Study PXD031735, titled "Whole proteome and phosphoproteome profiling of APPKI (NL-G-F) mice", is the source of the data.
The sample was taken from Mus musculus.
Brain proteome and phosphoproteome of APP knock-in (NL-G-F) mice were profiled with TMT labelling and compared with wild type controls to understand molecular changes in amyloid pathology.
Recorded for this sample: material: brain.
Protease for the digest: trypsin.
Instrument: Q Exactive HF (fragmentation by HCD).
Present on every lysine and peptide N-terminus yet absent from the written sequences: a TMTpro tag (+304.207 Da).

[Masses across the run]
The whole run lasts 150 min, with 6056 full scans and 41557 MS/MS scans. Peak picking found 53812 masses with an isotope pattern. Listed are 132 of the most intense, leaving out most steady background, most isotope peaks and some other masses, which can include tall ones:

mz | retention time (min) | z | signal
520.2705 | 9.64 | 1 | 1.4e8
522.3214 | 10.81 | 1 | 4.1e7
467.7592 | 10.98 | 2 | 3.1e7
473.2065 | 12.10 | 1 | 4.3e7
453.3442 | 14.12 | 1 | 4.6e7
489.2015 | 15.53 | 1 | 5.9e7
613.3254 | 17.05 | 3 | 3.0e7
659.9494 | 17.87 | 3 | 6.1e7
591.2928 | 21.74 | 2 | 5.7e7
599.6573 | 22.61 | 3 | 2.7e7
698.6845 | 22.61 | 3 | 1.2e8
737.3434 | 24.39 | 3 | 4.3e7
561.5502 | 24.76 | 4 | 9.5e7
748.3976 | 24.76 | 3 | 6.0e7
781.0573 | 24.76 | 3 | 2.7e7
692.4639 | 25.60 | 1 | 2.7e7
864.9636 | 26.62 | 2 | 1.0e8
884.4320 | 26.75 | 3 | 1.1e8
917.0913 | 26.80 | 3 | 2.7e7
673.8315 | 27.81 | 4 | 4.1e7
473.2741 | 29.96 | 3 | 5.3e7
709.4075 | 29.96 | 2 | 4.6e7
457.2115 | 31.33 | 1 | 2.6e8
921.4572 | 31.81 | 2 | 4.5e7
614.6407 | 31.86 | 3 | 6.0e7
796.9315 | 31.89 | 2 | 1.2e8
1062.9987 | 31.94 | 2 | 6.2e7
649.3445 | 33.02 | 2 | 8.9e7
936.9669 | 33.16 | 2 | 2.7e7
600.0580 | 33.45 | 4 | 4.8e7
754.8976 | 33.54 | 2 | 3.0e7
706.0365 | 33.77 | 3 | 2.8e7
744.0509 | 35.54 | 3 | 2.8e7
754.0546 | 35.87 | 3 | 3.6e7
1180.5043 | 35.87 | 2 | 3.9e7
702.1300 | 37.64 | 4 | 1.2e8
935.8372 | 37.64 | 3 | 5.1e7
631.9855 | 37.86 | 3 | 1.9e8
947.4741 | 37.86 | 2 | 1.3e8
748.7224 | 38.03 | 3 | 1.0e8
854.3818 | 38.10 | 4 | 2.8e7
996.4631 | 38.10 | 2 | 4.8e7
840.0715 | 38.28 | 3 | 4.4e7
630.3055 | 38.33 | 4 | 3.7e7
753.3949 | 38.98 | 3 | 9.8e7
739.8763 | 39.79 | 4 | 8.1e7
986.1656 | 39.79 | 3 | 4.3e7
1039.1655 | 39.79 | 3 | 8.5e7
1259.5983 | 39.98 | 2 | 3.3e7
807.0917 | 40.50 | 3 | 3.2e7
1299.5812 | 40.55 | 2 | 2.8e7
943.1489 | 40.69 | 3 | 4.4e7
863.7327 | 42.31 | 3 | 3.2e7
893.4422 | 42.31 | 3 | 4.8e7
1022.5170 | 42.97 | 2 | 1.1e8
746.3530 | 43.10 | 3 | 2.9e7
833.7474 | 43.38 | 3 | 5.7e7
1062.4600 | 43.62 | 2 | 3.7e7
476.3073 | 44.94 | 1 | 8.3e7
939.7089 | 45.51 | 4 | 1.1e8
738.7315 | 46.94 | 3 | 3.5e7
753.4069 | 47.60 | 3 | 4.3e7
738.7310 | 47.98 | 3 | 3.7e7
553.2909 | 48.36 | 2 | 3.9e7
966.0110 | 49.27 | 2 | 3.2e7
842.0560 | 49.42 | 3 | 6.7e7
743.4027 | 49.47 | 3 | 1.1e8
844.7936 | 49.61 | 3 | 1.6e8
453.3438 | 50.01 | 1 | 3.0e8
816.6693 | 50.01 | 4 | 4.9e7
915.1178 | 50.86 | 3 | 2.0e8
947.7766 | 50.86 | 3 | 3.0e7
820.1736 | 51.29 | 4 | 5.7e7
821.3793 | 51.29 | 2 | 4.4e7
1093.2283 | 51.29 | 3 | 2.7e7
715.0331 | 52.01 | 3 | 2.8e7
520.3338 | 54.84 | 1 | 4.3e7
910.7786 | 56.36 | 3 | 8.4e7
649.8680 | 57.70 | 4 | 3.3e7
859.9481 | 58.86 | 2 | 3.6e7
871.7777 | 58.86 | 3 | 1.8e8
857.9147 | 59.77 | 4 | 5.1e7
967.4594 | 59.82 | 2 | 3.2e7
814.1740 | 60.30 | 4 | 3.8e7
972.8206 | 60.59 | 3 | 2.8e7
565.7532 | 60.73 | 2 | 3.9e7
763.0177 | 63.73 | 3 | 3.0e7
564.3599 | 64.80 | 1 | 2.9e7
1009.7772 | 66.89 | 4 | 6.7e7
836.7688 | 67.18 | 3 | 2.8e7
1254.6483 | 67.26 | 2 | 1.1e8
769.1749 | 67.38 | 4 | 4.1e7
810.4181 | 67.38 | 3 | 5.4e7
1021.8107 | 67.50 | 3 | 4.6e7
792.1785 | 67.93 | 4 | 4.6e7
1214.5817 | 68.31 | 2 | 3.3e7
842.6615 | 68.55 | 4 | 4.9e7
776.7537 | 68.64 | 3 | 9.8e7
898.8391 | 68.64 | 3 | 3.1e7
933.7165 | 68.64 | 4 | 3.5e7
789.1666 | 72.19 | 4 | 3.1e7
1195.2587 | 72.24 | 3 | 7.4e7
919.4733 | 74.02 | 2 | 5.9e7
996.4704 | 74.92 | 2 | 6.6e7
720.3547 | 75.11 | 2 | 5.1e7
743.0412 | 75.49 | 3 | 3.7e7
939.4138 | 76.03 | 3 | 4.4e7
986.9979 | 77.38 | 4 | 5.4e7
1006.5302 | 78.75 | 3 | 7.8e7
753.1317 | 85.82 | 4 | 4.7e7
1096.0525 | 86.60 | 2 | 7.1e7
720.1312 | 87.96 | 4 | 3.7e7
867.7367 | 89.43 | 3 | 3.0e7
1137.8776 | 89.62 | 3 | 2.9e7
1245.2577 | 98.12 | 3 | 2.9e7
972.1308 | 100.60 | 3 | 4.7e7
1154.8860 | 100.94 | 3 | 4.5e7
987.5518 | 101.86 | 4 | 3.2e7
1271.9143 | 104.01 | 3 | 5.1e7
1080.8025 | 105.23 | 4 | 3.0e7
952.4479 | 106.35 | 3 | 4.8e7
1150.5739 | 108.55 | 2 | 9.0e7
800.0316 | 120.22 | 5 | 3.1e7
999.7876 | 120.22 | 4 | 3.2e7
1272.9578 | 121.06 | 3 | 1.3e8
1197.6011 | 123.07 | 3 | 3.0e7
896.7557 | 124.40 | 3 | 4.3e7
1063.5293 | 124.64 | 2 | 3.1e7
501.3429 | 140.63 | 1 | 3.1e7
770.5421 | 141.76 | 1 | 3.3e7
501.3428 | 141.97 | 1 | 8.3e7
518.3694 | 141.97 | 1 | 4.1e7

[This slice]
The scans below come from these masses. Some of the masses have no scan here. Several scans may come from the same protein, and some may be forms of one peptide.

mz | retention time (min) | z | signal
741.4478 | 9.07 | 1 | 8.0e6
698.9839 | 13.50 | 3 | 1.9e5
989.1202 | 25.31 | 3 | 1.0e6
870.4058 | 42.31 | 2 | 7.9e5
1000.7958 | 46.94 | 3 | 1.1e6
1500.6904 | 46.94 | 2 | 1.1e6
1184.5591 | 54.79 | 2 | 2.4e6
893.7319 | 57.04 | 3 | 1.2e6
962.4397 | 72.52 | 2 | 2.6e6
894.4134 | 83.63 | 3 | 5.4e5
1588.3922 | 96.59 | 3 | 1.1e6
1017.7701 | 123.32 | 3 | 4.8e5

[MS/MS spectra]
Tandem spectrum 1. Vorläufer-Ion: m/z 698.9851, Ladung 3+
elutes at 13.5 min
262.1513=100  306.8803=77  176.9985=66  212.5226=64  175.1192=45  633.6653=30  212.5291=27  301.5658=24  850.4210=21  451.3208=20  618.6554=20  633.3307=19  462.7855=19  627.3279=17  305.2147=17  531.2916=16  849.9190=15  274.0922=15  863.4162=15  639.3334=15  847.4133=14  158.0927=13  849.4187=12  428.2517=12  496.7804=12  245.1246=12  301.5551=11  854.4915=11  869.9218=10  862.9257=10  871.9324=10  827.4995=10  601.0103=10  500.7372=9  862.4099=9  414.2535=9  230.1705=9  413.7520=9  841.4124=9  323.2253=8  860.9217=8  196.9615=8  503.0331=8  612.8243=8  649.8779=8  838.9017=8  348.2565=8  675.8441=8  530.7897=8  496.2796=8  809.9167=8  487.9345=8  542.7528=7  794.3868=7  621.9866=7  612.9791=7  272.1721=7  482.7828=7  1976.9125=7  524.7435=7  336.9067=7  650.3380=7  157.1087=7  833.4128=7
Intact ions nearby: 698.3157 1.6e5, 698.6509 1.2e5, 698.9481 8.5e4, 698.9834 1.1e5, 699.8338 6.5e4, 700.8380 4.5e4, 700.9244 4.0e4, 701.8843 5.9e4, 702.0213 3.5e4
Annotation:
157.1087: y1-H2O
158.0927: y1-NH3
175.1192: y1
245.1246: y2-NH3
262.1513: y2
305.2147: cleaved tag
496.2796: b5++
496.7804: b5++ iso1
530.7897: b6-H3PO4++
531.2916: b6-H3PO4++ iso1
854.4915: b4
Matches:
1) RQQHHS(ph)Y(ph)TSLESR at M+2 0.50
2) RQQHHS(ph)YTS(ph)LESR at M+2 0.10
3) RQQHHS(ph)YT(ph)SLESR at M+2 0.10
4) none of these 0.30

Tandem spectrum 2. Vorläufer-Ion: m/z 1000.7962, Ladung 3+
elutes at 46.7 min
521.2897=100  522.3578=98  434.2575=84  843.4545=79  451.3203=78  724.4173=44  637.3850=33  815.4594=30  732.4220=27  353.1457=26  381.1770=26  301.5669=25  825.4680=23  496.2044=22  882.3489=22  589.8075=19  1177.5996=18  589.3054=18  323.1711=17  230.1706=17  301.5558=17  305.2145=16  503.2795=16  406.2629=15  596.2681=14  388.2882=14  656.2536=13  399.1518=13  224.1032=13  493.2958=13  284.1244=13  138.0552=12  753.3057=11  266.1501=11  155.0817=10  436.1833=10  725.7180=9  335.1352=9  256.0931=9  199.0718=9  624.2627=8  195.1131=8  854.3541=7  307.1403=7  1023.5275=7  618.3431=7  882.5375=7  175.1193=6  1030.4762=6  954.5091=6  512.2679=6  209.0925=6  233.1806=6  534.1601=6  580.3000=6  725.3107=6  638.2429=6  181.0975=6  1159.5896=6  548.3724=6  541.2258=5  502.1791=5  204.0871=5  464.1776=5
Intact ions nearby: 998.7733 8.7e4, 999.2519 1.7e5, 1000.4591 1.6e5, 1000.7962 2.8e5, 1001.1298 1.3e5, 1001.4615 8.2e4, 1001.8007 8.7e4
Annotation:
155.0817: internal-PG
195.1131: internal-PP
266.1501: internal-PPA
284.1244: internal-PAD
305.2145: cleaved tag
323.1711: internal-PPQ
381.1770: internal-PPAD
399.1518: internal-PADD
406.2629: a1
434.2575: b1
451.3203: y1
493.2958: a2
496.2044: internal-PPADD
503.2795: b2-H2O
512.2679: y7-H3PO4++
521.2897: b2
522.3578: y2
589.3054: y9-H3PO4++
589.8075: y9-H3PO4++ iso1
618.3431: b3
637.3850: y3
724.4173: y4
815.4594: a5
825.4680: y5
843.4545: b5
954.5091: y6
1023.5275: y7-H3PO4
1177.5996: y9-H3PO4
Matches:
1) ESPPQPPADDGAEEPGS(ph)ETSDAK at M+1 0.99

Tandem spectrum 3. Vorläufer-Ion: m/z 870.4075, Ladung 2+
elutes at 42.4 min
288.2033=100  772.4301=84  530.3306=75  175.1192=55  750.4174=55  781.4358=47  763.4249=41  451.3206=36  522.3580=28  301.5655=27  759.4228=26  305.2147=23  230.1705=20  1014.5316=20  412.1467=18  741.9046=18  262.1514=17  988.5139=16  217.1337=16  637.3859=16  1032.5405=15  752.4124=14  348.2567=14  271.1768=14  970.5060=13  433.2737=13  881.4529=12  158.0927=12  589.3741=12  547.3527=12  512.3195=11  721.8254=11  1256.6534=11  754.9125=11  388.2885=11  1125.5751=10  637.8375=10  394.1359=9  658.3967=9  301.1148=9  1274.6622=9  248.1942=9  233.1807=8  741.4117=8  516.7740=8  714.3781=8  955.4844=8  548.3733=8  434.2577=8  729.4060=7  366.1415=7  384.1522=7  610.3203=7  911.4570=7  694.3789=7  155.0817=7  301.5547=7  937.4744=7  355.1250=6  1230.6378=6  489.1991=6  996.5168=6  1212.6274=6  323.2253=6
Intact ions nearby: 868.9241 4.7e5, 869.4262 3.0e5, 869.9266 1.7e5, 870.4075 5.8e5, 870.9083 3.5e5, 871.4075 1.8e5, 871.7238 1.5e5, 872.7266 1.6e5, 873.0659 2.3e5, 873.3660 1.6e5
Annotation:
158.0927: y1-NH3
175.1192: y1
271.1768: y2-NH3
288.2033: y2
305.2147: cleaved tag
433.2737: b1
512.3195: y4-H2O
530.3306: y4
589.3741: b2
658.3967: b3-H3PO4
714.3781: y6-H3PO4
Matches:
1) QRS(ph)ATS(ph)DLELR 0.70
2) QRSAT(ph)S(ph)DLELR 0.20
3) QRS(ph)AT(ph)SDLELR 0.05

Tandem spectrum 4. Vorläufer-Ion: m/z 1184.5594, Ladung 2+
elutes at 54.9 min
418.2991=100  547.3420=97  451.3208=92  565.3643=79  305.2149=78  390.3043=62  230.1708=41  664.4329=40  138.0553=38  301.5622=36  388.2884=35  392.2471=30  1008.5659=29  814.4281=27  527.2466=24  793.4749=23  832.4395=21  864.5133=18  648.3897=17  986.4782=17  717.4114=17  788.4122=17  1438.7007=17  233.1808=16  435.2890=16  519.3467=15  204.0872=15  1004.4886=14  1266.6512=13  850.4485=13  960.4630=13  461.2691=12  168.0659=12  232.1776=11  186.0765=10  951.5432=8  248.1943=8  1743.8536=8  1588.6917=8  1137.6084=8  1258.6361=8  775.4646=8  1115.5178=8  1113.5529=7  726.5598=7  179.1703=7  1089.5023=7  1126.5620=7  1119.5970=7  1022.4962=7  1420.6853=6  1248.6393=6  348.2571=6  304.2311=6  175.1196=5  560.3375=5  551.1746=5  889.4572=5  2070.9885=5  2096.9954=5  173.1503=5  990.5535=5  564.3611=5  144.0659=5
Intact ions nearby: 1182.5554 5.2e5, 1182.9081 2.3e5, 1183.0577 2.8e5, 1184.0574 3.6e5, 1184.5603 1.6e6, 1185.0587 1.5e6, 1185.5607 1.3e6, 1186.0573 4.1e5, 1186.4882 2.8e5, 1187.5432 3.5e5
Annotation:
305.2149: cleaved tag
390.3043: a1
418.2991: b1
451.3208: y1
519.3467: a2
547.3420: b2
565.3643: y2
648.3897: b3
664.4329: y3
717.4114: b4-H3PO4
775.4646: y4-H2O
793.4749: y4
832.4395: b5-H3PO4
864.5133: y5
889.4572: b6-H3PO4
951.5432: y6
990.5535: y7-H2O
1004.4886: b7-H3PO4
1008.5659: y7
1119.5970: y8-H2O
1137.6084: y8
1248.6393: y9-H2O
1266.6512: y9
1420.6853: y11-H2O
1438.7007: y11
Matches:
1) LETS(ph)DGDEEGSAEVNK 0.99

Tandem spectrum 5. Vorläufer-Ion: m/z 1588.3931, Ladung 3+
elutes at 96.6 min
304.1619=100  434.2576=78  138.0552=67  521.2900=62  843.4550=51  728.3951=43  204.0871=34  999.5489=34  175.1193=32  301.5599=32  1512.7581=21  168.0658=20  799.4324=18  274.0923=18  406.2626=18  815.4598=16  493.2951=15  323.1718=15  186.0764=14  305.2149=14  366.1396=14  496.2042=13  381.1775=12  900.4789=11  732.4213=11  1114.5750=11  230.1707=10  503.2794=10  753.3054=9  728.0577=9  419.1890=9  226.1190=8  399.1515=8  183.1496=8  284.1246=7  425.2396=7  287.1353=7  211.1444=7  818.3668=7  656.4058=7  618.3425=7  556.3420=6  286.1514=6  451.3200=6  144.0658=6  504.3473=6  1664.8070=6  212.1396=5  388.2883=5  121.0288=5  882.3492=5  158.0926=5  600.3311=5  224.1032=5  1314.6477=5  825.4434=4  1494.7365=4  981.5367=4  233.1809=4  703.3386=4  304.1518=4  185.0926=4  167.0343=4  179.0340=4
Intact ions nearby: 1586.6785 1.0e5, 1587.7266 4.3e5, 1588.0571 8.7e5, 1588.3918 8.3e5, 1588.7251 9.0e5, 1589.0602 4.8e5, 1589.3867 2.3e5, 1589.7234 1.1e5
Annotation:
158.0926: y1-NH3
175.1193: y1
183.1496: internal-PL-CO
185.0926: internal-SP
211.1444: internal-PL
226.1190: internal-PQ
284.1246: internal-PAD
286.1514: y2-H2O
287.1353: y2-NH3
304.1619: y2
305.2149: cleaved tag
323.1718: internal-PPQ
381.1775: internal-PPAD
399.1515: internal-PADD
406.2626: a1
419.1890: y3
425.2396: internal-PLVD
434.2576: b1
493.2951: a2
496.2042: internal-PPADD
503.2794: b2-H2O
504.3473: internal-AK
521.2900: b2
600.3311: b3-H2O
618.3425: b3
728.3951: y6
799.4324: y7
815.4598: a5
825.4434: b5-H2O
843.4550: b5
900.4789: y8
981.5367: y9-H2O
999.5489: y9
1114.5750: y10
1314.6477: y12
1494.7365: y14-H2O
1512.7581: y14
Matches:
1) ESPPQPPADDGAEEPGSETS(ph)DAKST(ph)PTAEDVTAPLVDER at M+2 0.20
2) ESPPQPPADDGAEEPGS(ph)ETSDAKST(ph)PTAEDVTAPLVDER at M+2 0.20
3) ESPPQPPADDGAEEPGSETSDAKS(ph)T(ph)PTAEDVTAPLVDER at M+2 0.15
4) ESPPQPPADDGAEEPGSET(ph)SDAKST(ph)PTAEDVTAPLVDER at M+2 0.10
5) none of these 0.35

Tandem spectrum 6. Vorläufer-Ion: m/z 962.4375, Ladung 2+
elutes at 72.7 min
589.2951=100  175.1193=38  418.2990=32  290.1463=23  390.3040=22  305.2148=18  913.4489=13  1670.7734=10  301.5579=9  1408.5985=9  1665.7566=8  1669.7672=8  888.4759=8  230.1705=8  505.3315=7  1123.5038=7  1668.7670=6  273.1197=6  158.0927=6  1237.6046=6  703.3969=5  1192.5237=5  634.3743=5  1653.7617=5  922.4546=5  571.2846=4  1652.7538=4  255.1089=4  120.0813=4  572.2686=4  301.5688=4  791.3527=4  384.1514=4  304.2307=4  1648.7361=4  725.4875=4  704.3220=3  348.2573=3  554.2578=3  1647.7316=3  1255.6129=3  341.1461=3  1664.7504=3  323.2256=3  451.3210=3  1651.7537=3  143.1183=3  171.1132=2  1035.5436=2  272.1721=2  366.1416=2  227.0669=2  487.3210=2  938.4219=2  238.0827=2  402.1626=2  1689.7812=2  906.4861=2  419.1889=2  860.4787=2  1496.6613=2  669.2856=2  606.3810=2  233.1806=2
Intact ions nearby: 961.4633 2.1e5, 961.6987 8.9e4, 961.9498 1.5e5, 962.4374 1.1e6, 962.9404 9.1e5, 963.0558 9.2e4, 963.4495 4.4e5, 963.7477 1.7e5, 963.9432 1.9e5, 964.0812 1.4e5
Annotation:
120.0813: F immonium
143.1183: internal-GL-CO
158.0927: y1-NH3
171.1132: internal-GL
175.1193: y1
273.1197: y2-NH3
290.1463: y2
305.2148: cleaved tag
390.3040: a1
402.1626: y3-NH3
418.2990: b1
419.1889: y3
487.3210: b2-H2O
505.3315: b2
571.2846: y5-H2O
572.2686: y5-NH3
589.2951: y5
606.3810: a3
634.3743: b3
703.3969: b4-H3PO4
704.3220: y6
791.3527: y7
888.4759: b6-H3PO4
913.4489: precursor-H3PO4++
938.4219: y8
1035.5436: b7-H3PO4
1123.5038: y10
1192.5237: y11-H3PO4
1237.6046: b9-H3PO4
1408.5985: y13-H3PO4
Matches:
1) ISES(ph)GQFSDGLEDR 0.99

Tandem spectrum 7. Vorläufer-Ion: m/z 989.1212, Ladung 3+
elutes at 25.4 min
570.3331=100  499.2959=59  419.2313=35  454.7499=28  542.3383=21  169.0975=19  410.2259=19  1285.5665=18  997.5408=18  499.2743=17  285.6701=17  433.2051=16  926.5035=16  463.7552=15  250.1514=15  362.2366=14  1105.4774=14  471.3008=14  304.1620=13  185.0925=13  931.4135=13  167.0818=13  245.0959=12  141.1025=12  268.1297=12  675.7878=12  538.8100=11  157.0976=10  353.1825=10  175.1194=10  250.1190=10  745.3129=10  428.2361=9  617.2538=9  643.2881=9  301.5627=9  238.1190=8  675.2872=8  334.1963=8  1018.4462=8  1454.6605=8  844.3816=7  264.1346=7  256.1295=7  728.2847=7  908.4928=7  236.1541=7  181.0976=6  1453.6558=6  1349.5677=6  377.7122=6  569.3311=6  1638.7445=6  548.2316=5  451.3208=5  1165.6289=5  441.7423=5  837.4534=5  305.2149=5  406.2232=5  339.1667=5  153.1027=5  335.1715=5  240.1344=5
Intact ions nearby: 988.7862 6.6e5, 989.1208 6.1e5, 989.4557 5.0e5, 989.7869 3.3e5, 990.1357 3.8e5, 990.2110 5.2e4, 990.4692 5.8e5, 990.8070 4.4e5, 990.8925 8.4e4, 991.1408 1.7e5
Annotation:
141.1025: internal-AP-CO
157.0976: internal-PS-CO
167.0818: internal-PS-H2O
169.0975: internal-AP
175.1194: y1
185.0925: internal-PS
238.1190: internal-APS-H2O
240.1344: internal-AAP
245.0959: internal-PM(ox)
250.1514: b2++
256.1295: internal-APS
285.6701: b3++
304.1620: y2
305.2149: cleaved tag
334.1963: b4++
353.1825: internal-PAPS
362.2366: b1
377.7122: b5++
419.2313: b6-H2O++
428.2361: b6++
433.2051: y3
454.7499: b7-H2O++
463.7552: b7++
471.3008: a2
499.2743: b8++
499.2959: b2
542.3383: a3
548.2316: y4
570.3331: b3
617.2538: y5-H3PO4
675.2872: y12-H3PO4++
675.7878: y12-H3PO4++ iso1
745.3129: y6-H3PO4
837.4534: b6-H2O
844.3816: y7-H3PO4
908.4928: b7-H2O
926.5035: b7
931.4135: y8-H3PO4
997.5408: b8
1018.4462: y9-H3PO4
1105.4774: y10-H3PO4
1165.6289: b10
1349.5677: y12-H3PO4
Matches:
1) GHAPSTAAPAPSPAPM(ox)SSSVQS(ph)DEER at M+1 0.99

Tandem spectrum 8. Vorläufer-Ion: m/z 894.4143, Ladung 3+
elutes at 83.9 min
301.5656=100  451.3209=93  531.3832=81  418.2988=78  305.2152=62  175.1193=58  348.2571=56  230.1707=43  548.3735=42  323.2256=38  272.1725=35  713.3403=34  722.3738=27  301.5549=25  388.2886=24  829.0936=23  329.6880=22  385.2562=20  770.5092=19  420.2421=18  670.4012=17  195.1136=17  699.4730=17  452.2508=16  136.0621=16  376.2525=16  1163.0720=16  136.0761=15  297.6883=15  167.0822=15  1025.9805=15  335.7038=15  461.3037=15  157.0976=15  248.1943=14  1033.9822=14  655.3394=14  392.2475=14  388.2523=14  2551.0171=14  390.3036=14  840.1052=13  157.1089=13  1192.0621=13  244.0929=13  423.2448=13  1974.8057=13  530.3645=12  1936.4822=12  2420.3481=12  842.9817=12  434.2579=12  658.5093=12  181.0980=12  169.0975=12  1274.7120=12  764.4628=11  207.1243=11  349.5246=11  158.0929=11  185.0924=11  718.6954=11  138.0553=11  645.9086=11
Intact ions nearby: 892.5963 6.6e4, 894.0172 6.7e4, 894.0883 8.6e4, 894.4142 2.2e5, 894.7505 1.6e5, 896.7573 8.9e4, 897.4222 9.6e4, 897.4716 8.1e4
Annotation:
157.1089: y1-H2O
158.0929: y1-NH3
175.1193: y1
305.2152: cleaved tag
335.7038: y5++
385.2562: y3
390.3036: a1
418.2988: b1
531.3832: b2
670.4012: y5
699.4730: b4
770.5092: b5
Matches:
1) LLPAAS(ph)S(ph)DAESGTGSSDREPIR at M+1 0.20
2) LLPAAS(ph)SDAESGTGSS(ph)DREPIR at M+1 0.10
3) LLPAASS(ph)DAESGTGSS(ph)DREPIR at M+1 0.10
4) LLPAAS(ph)SDAESGTGS(ph)SDREPIR at M+1 0.10
5) none of these 0.50

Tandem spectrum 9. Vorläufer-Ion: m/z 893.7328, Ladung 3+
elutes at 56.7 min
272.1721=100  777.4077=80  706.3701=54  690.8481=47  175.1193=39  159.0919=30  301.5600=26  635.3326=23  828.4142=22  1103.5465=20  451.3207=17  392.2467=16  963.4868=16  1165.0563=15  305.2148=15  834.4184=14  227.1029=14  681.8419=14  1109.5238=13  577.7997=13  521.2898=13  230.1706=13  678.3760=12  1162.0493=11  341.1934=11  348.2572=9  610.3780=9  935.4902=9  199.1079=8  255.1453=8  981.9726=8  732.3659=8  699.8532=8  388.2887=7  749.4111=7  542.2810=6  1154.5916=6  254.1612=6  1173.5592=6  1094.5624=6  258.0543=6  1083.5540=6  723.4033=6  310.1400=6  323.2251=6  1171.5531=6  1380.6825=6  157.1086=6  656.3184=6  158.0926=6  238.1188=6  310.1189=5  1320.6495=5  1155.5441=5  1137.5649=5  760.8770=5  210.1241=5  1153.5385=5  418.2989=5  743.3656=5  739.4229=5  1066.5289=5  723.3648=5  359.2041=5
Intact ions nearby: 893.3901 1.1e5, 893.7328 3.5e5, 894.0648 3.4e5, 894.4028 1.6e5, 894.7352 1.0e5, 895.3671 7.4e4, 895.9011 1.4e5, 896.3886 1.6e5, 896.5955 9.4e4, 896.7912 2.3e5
Annotation:
157.1086: y1-H2O
158.0926: y1-NH3
159.0919: W immonium
175.1193: y1
199.1079: internal-PE-CO
227.1029: internal-PE
254.1612: y2-H2O
255.1453: y2-NH3
272.1721: y2
305.2148: cleaved tag
341.1934: y3-H3PO4
392.2467: b1
521.2898: b2
542.2810: y9-H3PO4++
577.7997: y10-H3PO4++
610.3780: y5-H3PO4
635.3326: b4
678.3760: a5
690.8481: y12-H3PO4++
706.3701: b5
739.4229: y6-H3PO4
749.4111: a6
777.4077: b6
935.4902: a7
963.4868: b7
1083.5540: y9-H3PO4
1103.5465: b9-H3PO4
1154.5916: y10-H3PO4
1380.6825: y12-H3PO4
Matches:
1) SEGGAAWGT(ph)PEASQEELRS(ph)PR 0.98

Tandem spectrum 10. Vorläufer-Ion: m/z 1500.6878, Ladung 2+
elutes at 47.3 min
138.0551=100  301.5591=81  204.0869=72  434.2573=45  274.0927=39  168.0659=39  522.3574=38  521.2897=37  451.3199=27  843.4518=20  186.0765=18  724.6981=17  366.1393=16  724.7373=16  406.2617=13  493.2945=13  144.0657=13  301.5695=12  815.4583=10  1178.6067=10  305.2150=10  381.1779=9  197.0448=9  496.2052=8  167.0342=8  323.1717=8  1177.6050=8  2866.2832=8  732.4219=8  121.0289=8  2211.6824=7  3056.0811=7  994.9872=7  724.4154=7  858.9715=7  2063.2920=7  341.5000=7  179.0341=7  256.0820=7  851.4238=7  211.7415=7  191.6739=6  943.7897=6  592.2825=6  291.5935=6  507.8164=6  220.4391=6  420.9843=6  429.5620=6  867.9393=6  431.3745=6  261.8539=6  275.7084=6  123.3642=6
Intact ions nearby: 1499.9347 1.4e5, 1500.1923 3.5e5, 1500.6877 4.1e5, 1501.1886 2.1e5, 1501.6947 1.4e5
Annotation:
305.2150: cleaved tag
323.1717: internal-PPQ
381.1779: internal-PPAD
406.2617: a1
434.2573: b1
451.3199: y1
493.2945: a2
496.2052: internal-PPADD
521.2897: b2
522.3574: y2
724.4154: y4
815.4583: a5
843.4518: b5
1177.6050: y9-H3PO4
1178.6067: y9-H3PO4 iso1
Matches:
1) ESPPQPPADDGAEEPGSET(ph)SDAK at M+1 0.55
2) ESPPQPPADDGAEEPGS(ph)ETSDAK at M+1 0.30
3) none of these 0.15

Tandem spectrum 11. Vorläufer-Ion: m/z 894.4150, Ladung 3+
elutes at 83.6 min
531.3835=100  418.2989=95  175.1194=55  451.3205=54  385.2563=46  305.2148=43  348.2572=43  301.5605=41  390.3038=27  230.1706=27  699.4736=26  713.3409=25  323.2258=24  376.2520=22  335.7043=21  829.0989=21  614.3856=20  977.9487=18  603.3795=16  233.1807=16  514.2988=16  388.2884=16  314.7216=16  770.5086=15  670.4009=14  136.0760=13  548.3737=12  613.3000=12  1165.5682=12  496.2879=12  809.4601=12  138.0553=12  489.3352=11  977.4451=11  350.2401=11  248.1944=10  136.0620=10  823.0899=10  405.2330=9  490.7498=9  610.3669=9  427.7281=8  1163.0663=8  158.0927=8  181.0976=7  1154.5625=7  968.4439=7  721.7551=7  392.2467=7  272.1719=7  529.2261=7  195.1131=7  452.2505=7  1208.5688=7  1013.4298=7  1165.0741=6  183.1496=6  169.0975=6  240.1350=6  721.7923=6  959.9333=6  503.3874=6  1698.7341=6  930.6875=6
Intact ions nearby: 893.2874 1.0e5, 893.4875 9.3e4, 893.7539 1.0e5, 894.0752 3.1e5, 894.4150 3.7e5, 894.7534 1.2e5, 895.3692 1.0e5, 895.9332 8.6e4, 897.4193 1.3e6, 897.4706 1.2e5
Annotation:
158.0927: y1-NH3
175.1194: y1
240.1350: internal-PAA
305.2148: cleaved tag
335.7043: y5++
385.2563: y3
390.3038: a1
418.2989: b1
427.7281: y7-H3PO4++
496.2879: y4-H2O
503.3874: a2
514.2988: y4
531.3835: b2
670.4009: y5
699.4736: b4
770.5086: b5
Matches:
1) LLPAASS(ph)DAESGTGSS(ph)DREPIR at M+1 0.20
2) LLPAAS(ph)SDAESGTGSS(ph)DREPIR at M+1 0.15
3) LLPAAS(ph)S(ph)DAESGTGSSDREPIR at M+1 0.10
4) LLPAASSDAESGTGS(ph)S(ph)DREPIR at M+1 0.10
5) none of these 0.45

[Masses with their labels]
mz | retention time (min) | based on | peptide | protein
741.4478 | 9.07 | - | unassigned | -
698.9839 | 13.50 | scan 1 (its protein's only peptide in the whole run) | RQQHHS(ph)Y(ph)TSLESR at M+2 (uncertain) | Lin7b, if the peptide is right (rests on one peptide)
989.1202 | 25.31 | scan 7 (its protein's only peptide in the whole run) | GHAPSTAAPAPSPAPM(ox)SSSVQS(ph)DEER at M+1 | Tmem163 (rests on one peptide)
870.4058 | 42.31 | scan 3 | QRS(ph)ATS(ph)DLELR (site uncertain) | Speg
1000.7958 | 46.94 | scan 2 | ESPPQPPADDGAEEPGS(ph)ETSDAK at M+1 | Mapt
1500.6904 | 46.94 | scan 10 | ESPPQPPADDGAEEPGSET(ph)SDAK at M+1 (site uncertain) | Mapt
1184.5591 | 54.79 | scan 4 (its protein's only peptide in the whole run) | LETS(ph)DGDEEGSAEVNK | Trpv2 (rests on one peptide)
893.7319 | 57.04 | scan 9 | SEGGAAWGT(ph)PEASQEELRS(ph)PR | Speg
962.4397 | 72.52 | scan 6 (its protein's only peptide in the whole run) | ISES(ph)GQFSDGLEDR | Tmem163 (rests on one peptide)
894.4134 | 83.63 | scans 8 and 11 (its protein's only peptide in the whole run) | LLPAASS(ph)DAESGTGSS(ph)DREPIR at M+1 (only a guess) | Mtcl1, if the peptide is right (rests on one peptide)
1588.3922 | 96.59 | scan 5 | ESPPQPPADDGAEEPGSETS(ph)DAKST(ph)PTAEDVTAPLVDER at M+2 (only a guess) | Mapt, if the peptide is right
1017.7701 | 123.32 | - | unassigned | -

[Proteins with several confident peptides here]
- Scans 3 and 9: 2 peptides of Striated muscle-specific serine/threonine-protein kinase (Speg, Q62407). These scans cover residues 445-465 and 488-498 of its 3262 residues.
- Scans 6 and 7: 2 peptides of Transmembrane protein 163 (Tmem163, Q8C996). These scans cover residues 24-49 and 53-66 of its 288 residues.